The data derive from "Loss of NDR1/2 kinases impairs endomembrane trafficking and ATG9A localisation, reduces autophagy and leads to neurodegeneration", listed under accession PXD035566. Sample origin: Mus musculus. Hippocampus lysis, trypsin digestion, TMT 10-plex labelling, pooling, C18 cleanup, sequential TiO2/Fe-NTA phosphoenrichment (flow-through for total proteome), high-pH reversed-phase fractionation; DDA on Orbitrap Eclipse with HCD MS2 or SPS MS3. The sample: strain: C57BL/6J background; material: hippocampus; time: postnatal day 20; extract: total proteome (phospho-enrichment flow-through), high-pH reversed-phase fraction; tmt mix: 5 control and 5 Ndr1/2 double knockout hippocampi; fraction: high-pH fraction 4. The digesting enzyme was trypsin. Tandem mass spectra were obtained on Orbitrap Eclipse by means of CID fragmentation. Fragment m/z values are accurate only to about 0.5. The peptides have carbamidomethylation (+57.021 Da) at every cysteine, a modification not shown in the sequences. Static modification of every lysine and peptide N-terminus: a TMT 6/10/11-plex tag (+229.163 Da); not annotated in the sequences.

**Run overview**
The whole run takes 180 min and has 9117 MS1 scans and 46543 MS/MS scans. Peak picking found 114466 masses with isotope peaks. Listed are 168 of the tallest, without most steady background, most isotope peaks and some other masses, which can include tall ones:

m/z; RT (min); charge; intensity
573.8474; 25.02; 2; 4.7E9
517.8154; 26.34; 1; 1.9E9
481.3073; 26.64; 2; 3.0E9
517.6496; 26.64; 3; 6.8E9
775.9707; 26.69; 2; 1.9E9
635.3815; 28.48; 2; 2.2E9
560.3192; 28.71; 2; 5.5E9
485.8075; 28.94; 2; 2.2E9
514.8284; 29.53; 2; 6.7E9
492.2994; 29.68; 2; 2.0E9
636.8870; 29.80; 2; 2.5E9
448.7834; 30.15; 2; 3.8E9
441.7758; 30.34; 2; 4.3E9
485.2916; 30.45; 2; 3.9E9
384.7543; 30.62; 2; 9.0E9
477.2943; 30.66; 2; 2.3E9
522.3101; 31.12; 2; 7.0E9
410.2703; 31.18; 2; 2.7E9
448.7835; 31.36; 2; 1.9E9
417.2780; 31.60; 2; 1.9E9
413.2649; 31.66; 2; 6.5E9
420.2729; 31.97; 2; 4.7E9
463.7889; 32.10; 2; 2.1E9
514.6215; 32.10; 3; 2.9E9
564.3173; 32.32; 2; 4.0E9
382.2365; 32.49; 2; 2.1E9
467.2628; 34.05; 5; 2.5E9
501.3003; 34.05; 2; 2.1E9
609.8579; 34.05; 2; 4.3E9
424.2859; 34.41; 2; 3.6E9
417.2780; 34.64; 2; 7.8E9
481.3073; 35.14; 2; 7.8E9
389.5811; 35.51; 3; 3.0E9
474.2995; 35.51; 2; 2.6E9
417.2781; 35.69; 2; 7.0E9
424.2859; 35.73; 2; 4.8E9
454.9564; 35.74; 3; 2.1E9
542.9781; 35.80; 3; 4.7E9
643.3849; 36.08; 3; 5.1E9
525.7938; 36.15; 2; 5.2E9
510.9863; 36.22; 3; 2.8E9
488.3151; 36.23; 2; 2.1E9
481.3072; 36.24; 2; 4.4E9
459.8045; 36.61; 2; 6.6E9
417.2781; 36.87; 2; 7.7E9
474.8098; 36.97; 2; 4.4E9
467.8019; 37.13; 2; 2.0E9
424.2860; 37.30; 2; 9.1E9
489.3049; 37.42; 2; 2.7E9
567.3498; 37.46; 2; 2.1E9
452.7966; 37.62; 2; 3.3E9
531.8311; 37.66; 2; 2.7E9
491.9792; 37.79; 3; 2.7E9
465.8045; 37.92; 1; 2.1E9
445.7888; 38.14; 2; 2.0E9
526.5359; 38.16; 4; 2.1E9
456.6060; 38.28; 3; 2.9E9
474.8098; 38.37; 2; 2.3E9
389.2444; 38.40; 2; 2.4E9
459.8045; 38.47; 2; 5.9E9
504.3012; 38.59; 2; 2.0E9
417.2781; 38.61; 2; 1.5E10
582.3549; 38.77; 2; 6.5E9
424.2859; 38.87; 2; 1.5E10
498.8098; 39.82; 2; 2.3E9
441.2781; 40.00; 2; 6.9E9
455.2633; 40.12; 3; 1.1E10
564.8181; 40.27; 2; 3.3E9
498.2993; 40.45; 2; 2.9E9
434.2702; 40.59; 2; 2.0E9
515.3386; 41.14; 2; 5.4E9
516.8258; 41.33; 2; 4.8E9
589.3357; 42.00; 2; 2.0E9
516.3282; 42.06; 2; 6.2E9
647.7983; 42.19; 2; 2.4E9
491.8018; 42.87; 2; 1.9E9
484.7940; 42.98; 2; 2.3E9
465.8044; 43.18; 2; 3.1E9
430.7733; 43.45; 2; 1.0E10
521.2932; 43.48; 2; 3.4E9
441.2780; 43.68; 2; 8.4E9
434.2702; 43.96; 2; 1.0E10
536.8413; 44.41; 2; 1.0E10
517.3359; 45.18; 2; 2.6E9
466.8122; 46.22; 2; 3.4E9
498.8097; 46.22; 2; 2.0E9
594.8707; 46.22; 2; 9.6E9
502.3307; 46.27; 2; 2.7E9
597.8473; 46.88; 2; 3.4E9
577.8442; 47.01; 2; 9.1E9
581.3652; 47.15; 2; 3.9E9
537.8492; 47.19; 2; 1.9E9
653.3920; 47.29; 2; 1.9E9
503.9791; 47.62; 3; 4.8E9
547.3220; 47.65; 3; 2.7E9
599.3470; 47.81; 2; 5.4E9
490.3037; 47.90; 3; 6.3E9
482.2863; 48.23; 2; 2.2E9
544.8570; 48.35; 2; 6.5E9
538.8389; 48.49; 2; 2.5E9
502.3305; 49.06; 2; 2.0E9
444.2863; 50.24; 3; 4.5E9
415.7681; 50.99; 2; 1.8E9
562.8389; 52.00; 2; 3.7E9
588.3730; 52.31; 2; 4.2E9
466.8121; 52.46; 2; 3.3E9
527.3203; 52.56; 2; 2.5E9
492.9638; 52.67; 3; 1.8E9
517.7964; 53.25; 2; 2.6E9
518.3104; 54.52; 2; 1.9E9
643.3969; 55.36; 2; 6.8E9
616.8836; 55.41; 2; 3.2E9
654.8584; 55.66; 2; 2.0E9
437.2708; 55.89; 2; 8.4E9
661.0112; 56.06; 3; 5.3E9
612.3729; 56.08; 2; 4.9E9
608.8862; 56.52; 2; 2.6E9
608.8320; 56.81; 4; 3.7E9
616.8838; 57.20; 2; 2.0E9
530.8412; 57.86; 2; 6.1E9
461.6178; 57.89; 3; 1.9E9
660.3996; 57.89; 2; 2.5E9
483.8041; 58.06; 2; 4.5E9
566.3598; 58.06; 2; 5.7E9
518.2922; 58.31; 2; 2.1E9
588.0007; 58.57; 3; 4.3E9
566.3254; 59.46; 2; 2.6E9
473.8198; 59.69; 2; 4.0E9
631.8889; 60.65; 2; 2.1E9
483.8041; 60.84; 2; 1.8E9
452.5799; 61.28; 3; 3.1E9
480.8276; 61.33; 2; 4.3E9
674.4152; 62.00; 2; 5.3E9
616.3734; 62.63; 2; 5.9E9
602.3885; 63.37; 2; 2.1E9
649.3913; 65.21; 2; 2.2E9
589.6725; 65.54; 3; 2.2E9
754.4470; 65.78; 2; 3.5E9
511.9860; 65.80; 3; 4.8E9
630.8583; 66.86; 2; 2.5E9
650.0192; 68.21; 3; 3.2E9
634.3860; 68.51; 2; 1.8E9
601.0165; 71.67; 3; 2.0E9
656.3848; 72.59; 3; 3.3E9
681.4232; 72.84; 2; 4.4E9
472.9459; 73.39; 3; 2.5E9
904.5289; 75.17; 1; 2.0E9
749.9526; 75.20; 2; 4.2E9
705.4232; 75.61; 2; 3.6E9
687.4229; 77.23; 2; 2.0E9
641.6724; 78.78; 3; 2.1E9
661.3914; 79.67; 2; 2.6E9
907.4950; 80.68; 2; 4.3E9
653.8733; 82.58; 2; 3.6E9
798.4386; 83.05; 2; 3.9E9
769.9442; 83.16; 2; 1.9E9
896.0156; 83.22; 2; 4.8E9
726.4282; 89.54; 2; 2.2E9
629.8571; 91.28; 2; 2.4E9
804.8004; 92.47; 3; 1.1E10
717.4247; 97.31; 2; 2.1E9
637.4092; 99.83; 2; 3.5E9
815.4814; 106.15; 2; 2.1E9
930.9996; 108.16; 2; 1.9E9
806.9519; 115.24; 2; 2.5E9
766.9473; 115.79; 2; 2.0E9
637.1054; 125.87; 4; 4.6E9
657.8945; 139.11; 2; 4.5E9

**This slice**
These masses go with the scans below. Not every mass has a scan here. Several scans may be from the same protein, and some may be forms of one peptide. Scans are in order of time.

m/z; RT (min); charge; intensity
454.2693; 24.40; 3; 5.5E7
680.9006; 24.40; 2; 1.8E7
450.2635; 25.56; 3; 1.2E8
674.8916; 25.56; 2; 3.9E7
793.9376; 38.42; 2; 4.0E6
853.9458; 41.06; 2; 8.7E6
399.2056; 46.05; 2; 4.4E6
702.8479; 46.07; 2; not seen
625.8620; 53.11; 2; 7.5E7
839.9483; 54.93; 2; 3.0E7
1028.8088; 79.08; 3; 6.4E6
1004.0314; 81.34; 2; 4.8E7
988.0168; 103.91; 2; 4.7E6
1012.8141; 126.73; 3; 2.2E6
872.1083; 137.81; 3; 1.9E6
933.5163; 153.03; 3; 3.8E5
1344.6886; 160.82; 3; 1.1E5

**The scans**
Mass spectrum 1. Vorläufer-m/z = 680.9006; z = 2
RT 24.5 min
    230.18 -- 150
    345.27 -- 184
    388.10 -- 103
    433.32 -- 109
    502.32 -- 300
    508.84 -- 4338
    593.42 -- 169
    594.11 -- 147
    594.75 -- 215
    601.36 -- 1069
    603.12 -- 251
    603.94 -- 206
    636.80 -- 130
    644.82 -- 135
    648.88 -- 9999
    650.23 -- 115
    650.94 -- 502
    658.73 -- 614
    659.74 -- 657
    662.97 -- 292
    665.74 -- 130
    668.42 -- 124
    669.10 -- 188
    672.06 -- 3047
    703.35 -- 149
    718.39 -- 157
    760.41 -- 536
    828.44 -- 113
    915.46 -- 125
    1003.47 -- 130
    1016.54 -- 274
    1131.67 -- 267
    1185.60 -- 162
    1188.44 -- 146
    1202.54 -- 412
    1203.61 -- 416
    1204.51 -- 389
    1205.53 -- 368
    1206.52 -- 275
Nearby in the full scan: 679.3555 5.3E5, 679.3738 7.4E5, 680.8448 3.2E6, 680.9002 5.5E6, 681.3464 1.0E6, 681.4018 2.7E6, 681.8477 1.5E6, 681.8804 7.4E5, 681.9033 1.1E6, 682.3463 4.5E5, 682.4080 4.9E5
Likeliest peptide: DTSARPAGK (99%)
Explained peaks: 433.32 y2; 508.84 y8²⁺; 601.36 y4; 672.06 precursor-H2O²⁺; 760.41 b5; 1016.54 y8

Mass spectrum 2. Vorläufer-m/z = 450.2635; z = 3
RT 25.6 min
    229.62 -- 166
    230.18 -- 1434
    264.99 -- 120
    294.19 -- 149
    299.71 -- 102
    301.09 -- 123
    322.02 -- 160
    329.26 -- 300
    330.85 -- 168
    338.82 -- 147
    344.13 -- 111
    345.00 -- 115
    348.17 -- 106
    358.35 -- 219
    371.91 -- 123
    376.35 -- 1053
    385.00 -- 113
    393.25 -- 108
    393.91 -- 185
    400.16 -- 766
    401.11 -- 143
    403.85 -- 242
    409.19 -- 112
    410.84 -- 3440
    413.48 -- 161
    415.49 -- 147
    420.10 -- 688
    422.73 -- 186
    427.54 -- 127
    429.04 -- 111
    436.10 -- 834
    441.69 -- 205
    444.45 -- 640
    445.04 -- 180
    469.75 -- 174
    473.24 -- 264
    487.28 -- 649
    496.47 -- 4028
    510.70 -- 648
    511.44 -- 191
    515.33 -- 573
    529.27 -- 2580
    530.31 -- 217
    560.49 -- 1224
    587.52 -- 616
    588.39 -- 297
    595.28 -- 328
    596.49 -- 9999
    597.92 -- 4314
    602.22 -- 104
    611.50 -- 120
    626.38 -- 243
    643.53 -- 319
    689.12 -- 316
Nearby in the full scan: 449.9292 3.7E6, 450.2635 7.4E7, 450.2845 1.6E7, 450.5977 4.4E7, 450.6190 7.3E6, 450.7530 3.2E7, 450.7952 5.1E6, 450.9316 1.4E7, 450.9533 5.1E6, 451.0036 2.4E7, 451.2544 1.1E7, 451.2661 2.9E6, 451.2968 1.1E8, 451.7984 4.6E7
Likeliest peptide: VAECQRK (99%)
Explained peaks: 329.26 b1; 376.35 y1; 410.84 y4²⁺; 487.28 b6²⁺; 510.70 y6²⁺; 515.33 y2-NH3; 529.27 b3; 530.31 b3 13C

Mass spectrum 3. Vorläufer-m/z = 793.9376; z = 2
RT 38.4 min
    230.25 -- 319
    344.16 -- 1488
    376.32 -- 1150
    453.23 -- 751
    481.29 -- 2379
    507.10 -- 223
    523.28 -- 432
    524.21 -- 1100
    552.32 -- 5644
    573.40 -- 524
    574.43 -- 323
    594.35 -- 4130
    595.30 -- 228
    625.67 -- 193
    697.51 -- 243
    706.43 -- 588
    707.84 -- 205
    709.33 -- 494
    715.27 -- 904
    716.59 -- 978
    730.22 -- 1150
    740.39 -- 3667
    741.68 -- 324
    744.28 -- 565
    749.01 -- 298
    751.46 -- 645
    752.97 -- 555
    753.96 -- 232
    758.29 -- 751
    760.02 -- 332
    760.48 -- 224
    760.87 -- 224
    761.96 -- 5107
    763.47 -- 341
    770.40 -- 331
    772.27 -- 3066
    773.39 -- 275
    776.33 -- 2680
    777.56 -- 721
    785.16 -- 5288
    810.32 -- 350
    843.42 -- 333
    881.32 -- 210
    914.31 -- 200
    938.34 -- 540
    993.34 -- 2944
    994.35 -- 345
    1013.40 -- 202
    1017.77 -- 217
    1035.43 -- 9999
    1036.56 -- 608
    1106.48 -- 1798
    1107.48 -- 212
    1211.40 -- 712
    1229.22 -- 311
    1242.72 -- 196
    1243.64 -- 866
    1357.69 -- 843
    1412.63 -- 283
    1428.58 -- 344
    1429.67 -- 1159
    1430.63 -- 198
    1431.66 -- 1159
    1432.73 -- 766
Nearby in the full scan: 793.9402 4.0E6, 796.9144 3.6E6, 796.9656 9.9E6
Likeliest peptide: NHAPGATDAFK (99%)
Explained peaks: 344.16 b1; 376.32 y1; 453.23 a2; 481.29 b2; 523.28 y2; 524.21 a3; 552.32 b3; 594.35 y3; 595.30 y3 13C; 706.43 b5; 709.33 y4; 760.48 b6-NH3; 785.16 precursor-H2O²⁺; 810.32 y5; 881.32 y6; 938.34 y7; 993.34 b8; 994.35 b8 13C; 1035.43 y8; 1106.48 y9; 1107.48 y9 13C; 1211.40 b10; 1243.64 y10

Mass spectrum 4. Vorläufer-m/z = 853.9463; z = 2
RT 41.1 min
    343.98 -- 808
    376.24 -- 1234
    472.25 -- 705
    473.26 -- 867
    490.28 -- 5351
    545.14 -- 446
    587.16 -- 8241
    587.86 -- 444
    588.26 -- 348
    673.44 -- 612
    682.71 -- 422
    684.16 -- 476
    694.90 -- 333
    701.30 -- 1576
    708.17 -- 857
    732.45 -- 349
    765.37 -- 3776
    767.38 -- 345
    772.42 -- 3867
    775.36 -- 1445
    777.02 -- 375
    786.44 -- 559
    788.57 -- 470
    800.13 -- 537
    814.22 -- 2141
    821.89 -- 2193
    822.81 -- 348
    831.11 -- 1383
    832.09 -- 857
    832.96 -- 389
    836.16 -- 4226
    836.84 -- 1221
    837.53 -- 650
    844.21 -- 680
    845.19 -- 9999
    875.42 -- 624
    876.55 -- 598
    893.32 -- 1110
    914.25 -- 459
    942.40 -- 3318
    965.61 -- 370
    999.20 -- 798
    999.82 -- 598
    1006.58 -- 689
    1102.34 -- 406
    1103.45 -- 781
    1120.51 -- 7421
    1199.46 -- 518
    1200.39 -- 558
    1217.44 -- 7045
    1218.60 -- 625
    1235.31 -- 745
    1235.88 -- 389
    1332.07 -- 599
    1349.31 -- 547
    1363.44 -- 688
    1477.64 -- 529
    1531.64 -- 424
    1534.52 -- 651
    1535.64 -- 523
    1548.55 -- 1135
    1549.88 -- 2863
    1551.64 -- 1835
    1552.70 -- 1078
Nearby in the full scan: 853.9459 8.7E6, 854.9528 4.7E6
Likeliest peptide: NQDNLQGW[+31.9898]NK (90%)
Explained peaks: 343.98 b1; 376.24 y1; 473.26 y2-NH3; 490.28 y2; 587.16 b3; 684.16 b4-NH3; 701.30 b4; 708.17 y3; 765.37 y4; 814.22 b5; 845.19 precursor-H2O²⁺; 875.42 y5-H2O; 893.32 y5; 942.40 b6; 1006.58 y6; 1103.45 y7-NH3; 1120.51 y7; 1199.46 b8-H2O; 1200.39 b8-NH3; 1217.44 b8; 1363.44 y9

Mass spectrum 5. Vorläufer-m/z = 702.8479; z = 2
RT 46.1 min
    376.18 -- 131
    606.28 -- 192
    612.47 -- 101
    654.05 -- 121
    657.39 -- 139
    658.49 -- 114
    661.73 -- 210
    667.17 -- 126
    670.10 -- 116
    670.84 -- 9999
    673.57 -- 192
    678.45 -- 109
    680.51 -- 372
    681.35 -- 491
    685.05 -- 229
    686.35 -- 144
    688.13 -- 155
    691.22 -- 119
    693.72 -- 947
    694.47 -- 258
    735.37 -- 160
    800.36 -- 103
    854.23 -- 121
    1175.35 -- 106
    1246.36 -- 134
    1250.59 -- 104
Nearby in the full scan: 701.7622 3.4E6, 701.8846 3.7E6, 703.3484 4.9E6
Likeliest peptide: SCEEFM[+15.9949]K (90%)
Explained peaks: 693.72 precursor-H2O²⁺

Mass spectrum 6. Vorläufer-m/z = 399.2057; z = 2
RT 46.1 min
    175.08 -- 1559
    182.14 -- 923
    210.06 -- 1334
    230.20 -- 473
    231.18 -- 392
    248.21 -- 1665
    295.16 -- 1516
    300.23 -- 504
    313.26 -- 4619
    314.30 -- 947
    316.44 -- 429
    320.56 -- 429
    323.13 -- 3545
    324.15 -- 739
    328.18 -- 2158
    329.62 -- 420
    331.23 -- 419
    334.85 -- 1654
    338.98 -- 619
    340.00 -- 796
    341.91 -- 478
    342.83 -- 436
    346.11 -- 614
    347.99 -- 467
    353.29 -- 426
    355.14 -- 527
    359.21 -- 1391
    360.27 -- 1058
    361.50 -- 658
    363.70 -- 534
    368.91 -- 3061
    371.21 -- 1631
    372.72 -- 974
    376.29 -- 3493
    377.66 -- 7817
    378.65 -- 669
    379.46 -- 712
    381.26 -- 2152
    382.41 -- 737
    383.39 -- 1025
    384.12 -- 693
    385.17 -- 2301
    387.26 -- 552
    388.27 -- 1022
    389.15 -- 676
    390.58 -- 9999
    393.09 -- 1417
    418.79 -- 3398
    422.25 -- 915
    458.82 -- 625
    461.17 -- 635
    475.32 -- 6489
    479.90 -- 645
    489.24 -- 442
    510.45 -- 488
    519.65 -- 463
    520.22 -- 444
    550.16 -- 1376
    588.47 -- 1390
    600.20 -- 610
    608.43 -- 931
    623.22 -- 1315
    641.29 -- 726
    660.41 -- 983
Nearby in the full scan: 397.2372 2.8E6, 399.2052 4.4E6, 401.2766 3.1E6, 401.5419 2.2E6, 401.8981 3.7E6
Likeliest peptide: none found

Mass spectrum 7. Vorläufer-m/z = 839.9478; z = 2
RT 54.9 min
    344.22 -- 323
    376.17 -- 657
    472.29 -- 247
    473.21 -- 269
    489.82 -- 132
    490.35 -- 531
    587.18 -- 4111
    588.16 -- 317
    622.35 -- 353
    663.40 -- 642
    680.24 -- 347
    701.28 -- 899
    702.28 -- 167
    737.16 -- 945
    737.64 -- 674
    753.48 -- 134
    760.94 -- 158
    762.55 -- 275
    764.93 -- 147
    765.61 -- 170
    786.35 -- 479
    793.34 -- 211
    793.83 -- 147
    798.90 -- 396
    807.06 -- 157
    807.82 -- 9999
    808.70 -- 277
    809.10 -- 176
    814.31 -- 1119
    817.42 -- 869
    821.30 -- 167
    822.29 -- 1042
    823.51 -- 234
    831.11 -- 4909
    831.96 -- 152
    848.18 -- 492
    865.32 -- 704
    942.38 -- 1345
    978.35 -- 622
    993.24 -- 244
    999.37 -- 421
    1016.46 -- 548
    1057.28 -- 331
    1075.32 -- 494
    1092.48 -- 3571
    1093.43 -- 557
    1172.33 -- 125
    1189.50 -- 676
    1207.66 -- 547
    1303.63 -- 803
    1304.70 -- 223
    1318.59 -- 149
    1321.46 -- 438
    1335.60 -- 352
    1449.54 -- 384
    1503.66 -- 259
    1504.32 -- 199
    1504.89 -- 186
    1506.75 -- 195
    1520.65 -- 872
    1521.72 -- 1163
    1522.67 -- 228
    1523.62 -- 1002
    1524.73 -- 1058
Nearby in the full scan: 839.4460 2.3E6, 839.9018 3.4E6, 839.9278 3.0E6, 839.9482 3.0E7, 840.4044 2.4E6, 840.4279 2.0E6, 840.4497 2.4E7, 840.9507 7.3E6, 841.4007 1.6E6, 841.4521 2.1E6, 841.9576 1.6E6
Compared with scan 4, this peptide measures about 28.00 Da lighter. Shared peaks include that scan's b1, b3, b4, b5, b6, y1 and y2. Shifted by that mass: that scan's y3 to 680.24, y4 to 737.16, y5 to 865.32, y6 to 978.35, y7 to 1092.48.
Likeliest peptide: NQDNLQGW[+3.9949]NK (90%)
Explained peaks: 344.22 b1; 376.17 y1; 473.21 y2-NH3; 490.35 y2; 587.18 b3; 588.16 b3 13C; 663.40 y3-NH3; 680.24 y3; 701.28 b4; 702.28 b4 13C; 737.16 y4; 786.35 a5; 814.31 b5; 831.11 precursor-H2O²⁺; 865.32 y5; 942.38 b6; 978.35 y6; 999.37 b7; 1092.48 y7; 1093.43 y7 13C; 1207.66 y8; 1303.63 b9; 1304.70 b9 13C; 1335.60 y9

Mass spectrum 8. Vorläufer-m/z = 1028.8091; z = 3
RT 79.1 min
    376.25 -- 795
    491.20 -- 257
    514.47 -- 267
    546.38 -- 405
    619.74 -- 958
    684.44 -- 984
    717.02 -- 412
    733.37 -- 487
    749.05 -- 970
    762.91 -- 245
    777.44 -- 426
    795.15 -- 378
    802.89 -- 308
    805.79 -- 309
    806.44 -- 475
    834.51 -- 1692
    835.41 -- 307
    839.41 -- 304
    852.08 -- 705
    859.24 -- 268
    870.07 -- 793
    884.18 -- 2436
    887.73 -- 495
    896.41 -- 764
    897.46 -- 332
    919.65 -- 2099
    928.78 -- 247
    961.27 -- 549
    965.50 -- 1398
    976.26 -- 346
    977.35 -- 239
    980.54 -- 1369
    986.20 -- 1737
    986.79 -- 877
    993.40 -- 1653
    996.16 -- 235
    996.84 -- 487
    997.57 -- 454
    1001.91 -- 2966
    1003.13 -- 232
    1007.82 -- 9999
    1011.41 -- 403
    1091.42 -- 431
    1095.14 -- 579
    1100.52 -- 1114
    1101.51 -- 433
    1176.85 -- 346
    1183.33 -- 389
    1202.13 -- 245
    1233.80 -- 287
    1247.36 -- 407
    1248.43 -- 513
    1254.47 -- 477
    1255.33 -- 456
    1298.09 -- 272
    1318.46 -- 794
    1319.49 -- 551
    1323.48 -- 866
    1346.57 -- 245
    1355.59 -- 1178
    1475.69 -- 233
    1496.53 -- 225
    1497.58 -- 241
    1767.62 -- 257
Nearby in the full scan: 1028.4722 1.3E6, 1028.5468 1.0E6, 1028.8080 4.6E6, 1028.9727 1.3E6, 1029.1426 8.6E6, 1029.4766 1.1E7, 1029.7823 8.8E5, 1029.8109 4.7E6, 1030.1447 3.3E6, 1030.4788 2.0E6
Likeliest peptide: VTYM[+15.9949]VHDFEEGGGVAMGM[+31.9898]YNQDK (60%); else VTYM[+15.9949]VHDFEEGGGVAM[+31.9898]GMYNQDK (30%)
Explained peaks, assuming the first: 376.25 y1; 491.20 y2; 546.38 b7²⁺; 619.74 b8²⁺; 684.44 b9²⁺; 733.37 y4; 749.05 b10²⁺; 777.44 b11²⁺; 795.15 y13²⁺; 805.79 b12²⁺; 834.51 b13²⁺; 839.41 b5; 884.18 b14²⁺; 896.41 y5; 897.46 y5 13C; 919.65 b15²⁺ or y22³⁺; 997.57 y16²⁺; 1091.42 b7; 1095.14 b18²⁺; 1233.80 b20²⁺; 1247.36 y8; 1318.46 y9; 1319.49 y9 13C; 1496.53 b10; 1497.58 b10 13C

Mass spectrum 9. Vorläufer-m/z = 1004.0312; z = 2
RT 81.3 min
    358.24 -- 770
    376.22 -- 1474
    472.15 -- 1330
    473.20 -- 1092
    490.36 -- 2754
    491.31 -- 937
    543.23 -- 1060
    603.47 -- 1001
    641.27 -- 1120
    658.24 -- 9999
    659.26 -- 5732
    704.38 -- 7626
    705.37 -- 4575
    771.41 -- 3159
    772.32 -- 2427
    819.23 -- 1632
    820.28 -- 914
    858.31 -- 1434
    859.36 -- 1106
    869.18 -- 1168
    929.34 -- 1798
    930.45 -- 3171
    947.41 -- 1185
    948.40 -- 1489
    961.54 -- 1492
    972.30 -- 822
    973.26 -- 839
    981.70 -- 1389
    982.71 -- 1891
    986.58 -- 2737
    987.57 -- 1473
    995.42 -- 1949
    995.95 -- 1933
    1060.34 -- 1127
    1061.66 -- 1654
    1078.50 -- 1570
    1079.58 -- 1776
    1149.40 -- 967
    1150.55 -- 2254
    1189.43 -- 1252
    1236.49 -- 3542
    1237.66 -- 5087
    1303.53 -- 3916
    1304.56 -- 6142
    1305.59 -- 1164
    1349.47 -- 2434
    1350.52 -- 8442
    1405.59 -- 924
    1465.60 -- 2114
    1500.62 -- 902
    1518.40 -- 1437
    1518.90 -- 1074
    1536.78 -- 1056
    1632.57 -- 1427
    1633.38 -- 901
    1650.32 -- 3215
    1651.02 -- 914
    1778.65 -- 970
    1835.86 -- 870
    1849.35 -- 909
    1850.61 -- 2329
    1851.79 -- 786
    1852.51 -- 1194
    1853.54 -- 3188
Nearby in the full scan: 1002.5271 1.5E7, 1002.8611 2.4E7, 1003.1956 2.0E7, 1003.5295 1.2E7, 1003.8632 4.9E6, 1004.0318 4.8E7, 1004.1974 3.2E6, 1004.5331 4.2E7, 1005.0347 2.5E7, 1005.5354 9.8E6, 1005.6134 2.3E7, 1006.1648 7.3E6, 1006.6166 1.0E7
Likeliest peptide: QNADISAMQDTINK (99%)
Explained peaks: 376.22 y1; 472.15 b2; 490.36 y2; 491.31 y2 13C; 543.23 b3; 603.47 y3; 641.27 b4-NH3; 658.24 b4; 704.38 y4; 705.37 y4 13C; 771.41 b5; 819.23 y5; 820.28 y5 13C; 858.31 b6; 929.34 b7; 930.45 y6-NH3; 947.41 y6; 1060.34 b8; 1078.50 y7; 1149.40 y8; 1236.49 y9; 1303.53 b10; 1349.47 y10; 1500.62 b12-NH3

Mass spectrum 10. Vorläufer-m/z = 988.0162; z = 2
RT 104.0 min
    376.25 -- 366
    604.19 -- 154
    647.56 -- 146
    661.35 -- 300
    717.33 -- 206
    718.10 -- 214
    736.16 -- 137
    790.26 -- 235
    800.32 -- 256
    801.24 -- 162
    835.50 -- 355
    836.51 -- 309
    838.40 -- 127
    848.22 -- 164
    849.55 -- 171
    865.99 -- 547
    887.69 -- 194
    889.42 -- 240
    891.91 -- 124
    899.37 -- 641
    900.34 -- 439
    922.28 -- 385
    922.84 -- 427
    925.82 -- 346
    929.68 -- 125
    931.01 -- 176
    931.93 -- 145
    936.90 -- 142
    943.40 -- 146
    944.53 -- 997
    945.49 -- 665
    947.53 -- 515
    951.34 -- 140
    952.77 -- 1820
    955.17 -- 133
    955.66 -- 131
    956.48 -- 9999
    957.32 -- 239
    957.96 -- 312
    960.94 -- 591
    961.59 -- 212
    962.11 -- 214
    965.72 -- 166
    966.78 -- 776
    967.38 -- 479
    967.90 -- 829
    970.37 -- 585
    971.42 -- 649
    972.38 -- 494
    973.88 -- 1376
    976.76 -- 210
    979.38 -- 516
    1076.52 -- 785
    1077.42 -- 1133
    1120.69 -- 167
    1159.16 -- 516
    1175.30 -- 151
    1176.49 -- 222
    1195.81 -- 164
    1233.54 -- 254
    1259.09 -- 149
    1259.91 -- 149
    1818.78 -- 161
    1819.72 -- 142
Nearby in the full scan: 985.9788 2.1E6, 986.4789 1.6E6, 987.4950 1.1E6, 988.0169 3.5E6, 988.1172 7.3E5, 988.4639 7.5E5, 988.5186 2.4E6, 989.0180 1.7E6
Likeliest peptide: ETSGLMLDVGGYM[+15.9949]K (90%)
Explained peaks: 376.25 y1; 717.33 b5; 800.32 y5; 801.24 y5 13C; 899.37 y6; 900.34 y6 13C; 944.53 b7-NH3; 945.49 b7-NH3 13C; 961.59 b7; 1076.52 b8

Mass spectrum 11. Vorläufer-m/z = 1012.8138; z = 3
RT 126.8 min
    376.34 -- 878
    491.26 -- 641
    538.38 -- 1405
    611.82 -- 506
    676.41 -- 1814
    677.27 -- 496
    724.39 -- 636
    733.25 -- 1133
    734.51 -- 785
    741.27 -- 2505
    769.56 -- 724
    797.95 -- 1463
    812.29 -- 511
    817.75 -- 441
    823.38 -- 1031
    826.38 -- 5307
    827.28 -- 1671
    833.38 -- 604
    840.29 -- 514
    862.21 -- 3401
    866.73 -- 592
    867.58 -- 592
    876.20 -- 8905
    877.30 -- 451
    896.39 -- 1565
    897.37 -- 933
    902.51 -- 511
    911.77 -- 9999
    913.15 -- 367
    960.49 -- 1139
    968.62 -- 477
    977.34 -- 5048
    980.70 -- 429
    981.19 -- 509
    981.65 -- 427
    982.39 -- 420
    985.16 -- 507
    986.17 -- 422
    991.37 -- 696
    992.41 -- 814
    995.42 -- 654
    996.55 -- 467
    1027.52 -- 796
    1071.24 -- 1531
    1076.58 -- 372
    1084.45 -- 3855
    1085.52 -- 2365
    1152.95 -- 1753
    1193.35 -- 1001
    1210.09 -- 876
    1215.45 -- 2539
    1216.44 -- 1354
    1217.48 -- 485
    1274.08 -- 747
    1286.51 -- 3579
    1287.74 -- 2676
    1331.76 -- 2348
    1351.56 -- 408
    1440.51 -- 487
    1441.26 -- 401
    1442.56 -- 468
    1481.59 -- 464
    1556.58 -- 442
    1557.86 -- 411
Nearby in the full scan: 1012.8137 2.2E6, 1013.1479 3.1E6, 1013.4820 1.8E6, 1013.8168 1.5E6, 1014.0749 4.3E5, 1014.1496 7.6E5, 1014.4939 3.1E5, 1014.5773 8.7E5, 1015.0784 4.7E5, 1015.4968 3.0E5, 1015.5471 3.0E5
Likeliest peptide: VTYMVHDFEEGGGVAMGMYNQDK (99%)
Explained peaks: 376.34 y1; 491.26 y2; 538.38 b7²⁺; 611.82 b8²⁺; 676.41 b9²⁺; 724.39 b4; 733.25 y4; 741.27 y12-H2O²⁺ or b10²⁺; 797.95 b12²⁺; 823.38 b5; 826.38 b13²⁺; 876.20 b14²⁺; 896.39 y5; 897.37 y5 13C; 902.51 b15-H2O²⁺; 911.77 b15²⁺; 960.49 b6; 977.34 b16²⁺; 1027.52 y6; 1071.24 b18²⁺; 1084.45 y7; 1085.52 y7 13C; 1152.95 b19²⁺; 1215.45 y8; 1216.44 y8 13C; 1286.51 y9; 1351.56 b9; 1442.56 y11; 1556.58 y13

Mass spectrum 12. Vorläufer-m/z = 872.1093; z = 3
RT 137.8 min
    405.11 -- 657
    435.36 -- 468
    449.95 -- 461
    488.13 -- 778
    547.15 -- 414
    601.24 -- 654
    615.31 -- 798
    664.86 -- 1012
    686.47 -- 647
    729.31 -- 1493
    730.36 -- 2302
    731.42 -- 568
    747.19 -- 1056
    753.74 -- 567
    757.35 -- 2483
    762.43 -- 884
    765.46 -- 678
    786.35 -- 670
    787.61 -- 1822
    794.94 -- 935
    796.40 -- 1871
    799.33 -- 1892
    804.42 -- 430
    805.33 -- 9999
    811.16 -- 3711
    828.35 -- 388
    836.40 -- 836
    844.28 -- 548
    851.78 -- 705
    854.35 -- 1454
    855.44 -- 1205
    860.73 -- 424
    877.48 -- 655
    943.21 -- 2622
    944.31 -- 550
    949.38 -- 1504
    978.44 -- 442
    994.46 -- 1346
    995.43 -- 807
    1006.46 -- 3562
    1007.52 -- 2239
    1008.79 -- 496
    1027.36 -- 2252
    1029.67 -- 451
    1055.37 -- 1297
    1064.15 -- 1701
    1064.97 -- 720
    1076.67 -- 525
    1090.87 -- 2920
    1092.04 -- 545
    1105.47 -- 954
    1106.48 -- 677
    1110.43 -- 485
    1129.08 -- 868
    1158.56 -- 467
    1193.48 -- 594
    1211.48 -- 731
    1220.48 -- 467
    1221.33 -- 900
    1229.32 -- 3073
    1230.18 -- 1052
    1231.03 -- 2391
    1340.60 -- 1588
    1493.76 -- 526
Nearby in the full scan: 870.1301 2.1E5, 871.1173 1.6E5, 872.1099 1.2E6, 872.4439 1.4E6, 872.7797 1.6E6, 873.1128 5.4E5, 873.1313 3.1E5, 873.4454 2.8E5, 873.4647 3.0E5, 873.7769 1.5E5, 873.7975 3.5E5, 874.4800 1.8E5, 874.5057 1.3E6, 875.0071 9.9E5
Likeliest peptide: EELEFEVPFRDLGFNGAPYR (99%)
Explained peaks: 435.36 y3; 488.13 b2; 601.24 b3; 730.36 b4; 731.42 b4 13C; 796.40 y14-NH3²⁺ or y14-H2O²⁺; 805.33 y14²⁺; 811.16 b11²⁺; 877.48 b5; 943.21 y16²⁺; 978.44 a6; 994.46 y9; 995.43 y9 13C; 1006.46 b6; 1064.15 y18²⁺; 1090.87 b17²⁺; 1105.47 b7; 1106.48 b7 13C; 1220.48 b19²⁺

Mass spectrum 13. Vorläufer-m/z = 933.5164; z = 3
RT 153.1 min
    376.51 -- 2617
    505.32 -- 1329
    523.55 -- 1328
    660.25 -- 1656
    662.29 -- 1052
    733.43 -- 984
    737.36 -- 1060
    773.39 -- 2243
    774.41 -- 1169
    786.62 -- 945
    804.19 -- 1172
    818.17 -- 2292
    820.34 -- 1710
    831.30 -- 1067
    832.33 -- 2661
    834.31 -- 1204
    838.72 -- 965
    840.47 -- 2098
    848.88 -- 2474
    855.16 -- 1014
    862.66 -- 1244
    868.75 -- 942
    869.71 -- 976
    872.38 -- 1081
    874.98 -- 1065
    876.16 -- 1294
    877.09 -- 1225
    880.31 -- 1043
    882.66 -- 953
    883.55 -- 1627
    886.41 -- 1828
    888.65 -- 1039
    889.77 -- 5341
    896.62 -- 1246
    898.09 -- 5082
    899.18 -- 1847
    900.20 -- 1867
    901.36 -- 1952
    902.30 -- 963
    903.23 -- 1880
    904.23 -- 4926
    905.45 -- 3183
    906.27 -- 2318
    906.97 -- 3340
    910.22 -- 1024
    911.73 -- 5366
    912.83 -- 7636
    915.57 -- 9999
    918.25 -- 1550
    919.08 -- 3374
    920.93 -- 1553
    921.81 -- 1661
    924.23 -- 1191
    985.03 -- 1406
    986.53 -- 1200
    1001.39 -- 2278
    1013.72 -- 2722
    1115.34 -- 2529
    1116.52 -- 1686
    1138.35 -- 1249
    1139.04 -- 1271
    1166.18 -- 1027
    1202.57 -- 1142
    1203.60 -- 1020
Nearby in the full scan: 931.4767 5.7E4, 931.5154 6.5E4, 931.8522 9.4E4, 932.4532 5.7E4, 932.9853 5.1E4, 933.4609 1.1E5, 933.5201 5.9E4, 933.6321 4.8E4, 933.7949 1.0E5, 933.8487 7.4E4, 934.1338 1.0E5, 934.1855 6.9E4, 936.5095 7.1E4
Likeliest peptide: VELSDVQ[+0.9840]NPAISITDNVLHFK (35%); else VELSDVQN[+0.9840]PAISITDNVLHFK (15%)
Explained peaks, assuming the first: 660.25 y3; 773.39 y4 or b5; 872.38 b6 or y5; 898.09 b15-H2O²⁺; 906.97 b15²⁺; 986.53 y6; 1001.39 b7; 1013.72 y16²⁺ or b17²⁺; 1115.34 b8; 1116.52 b8 13C; 1202.57 y8; 1203.60 y8 13C

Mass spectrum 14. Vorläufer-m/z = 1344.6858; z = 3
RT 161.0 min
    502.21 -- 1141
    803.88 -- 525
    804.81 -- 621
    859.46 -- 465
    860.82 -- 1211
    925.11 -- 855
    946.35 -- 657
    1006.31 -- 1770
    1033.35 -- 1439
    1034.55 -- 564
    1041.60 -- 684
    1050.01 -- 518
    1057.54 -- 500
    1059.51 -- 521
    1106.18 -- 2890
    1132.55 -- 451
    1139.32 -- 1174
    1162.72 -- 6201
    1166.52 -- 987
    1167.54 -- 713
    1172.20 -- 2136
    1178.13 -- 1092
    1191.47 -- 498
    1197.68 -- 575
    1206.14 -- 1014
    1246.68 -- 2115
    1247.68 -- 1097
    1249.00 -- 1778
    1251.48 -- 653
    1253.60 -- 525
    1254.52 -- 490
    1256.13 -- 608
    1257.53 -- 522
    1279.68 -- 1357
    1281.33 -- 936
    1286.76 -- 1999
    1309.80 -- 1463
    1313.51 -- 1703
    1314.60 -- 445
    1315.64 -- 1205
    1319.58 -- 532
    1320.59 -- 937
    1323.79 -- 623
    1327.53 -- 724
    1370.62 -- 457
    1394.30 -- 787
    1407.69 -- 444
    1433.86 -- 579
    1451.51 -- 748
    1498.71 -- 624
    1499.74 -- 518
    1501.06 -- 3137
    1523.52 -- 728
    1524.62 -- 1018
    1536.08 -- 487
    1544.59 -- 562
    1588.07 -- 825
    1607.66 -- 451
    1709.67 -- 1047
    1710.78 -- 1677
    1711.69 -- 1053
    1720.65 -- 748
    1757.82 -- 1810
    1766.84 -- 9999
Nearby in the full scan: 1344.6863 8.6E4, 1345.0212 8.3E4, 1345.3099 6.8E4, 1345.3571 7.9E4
Likeliest peptide: VHEEEIAELQAQIQYAQISVEM[+15.9949]DVSSKPDLSA (98%)
Explained peaks: 502.21 y5; 803.88 b12²⁺; 859.46 y6; 860.82 b13²⁺; 1006.31 b15²⁺; 1041.60 b16²⁺; 1132.55 y9; 1166.52 b8; 1167.54 b8 13C; 1247.68 y10; 1279.68 b9; 1313.51 y22²⁺; 1319.58 b21²⁺; 1407.69 b10; 1433.86 y24²⁺; 1498.71 y25²⁺; 1709.67 y14; 1710.78 y29-NH3²⁺ or y29-H2O²⁺

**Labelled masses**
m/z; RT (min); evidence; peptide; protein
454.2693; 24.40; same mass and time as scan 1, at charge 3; DTSARPAGK; Atat1
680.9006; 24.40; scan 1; DTSARPAGK; Atat1
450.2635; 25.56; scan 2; VAECQRK; Cdc37
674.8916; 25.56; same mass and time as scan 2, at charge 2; VAECQRK; Cdc37
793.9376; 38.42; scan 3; NHAPGATDAFK; Dnajb14
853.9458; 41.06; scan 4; NQDNLQGW[+31.9898]NK; Cmpk1
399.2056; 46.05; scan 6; no label; -
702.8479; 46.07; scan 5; SCEEFM[+15.9949]K; Calb1
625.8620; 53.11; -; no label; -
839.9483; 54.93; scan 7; NQDNLQGW[+3.9949]NK; Cmpk1
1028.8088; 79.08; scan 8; VTYM[+15.9949]VHDFEEGGGVAMGM[+31.9898]YNQDK (site uncertain); Idh1
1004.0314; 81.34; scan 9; QNADISAMQDTINK; Nefl
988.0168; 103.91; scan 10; ETSGLMLDVGGYM[+15.9949]K; Lhpp
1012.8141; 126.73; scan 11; VTYMVHDFEEGGGVAMGMYNQDK; Idh1
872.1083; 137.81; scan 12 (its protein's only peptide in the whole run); EELEFEVPFRDLGFNGAPYR; Supt16h (rests on one peptide)
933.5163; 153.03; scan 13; VELSDVQ[+0.9840]NPAISITDNVLHFK (only a guess); Hacd3, if the peptide is right
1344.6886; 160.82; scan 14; VHEEEIAELQAQIQYAQISVEM[+15.9949]DVSSKPDLSA; Nefl

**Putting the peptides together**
- Scans 9 and 14: 2 peptides of Neurofilament light polypeptide (Nefl, P08551). These scans cover residues 226-257 and 341-354 of its 543 residues.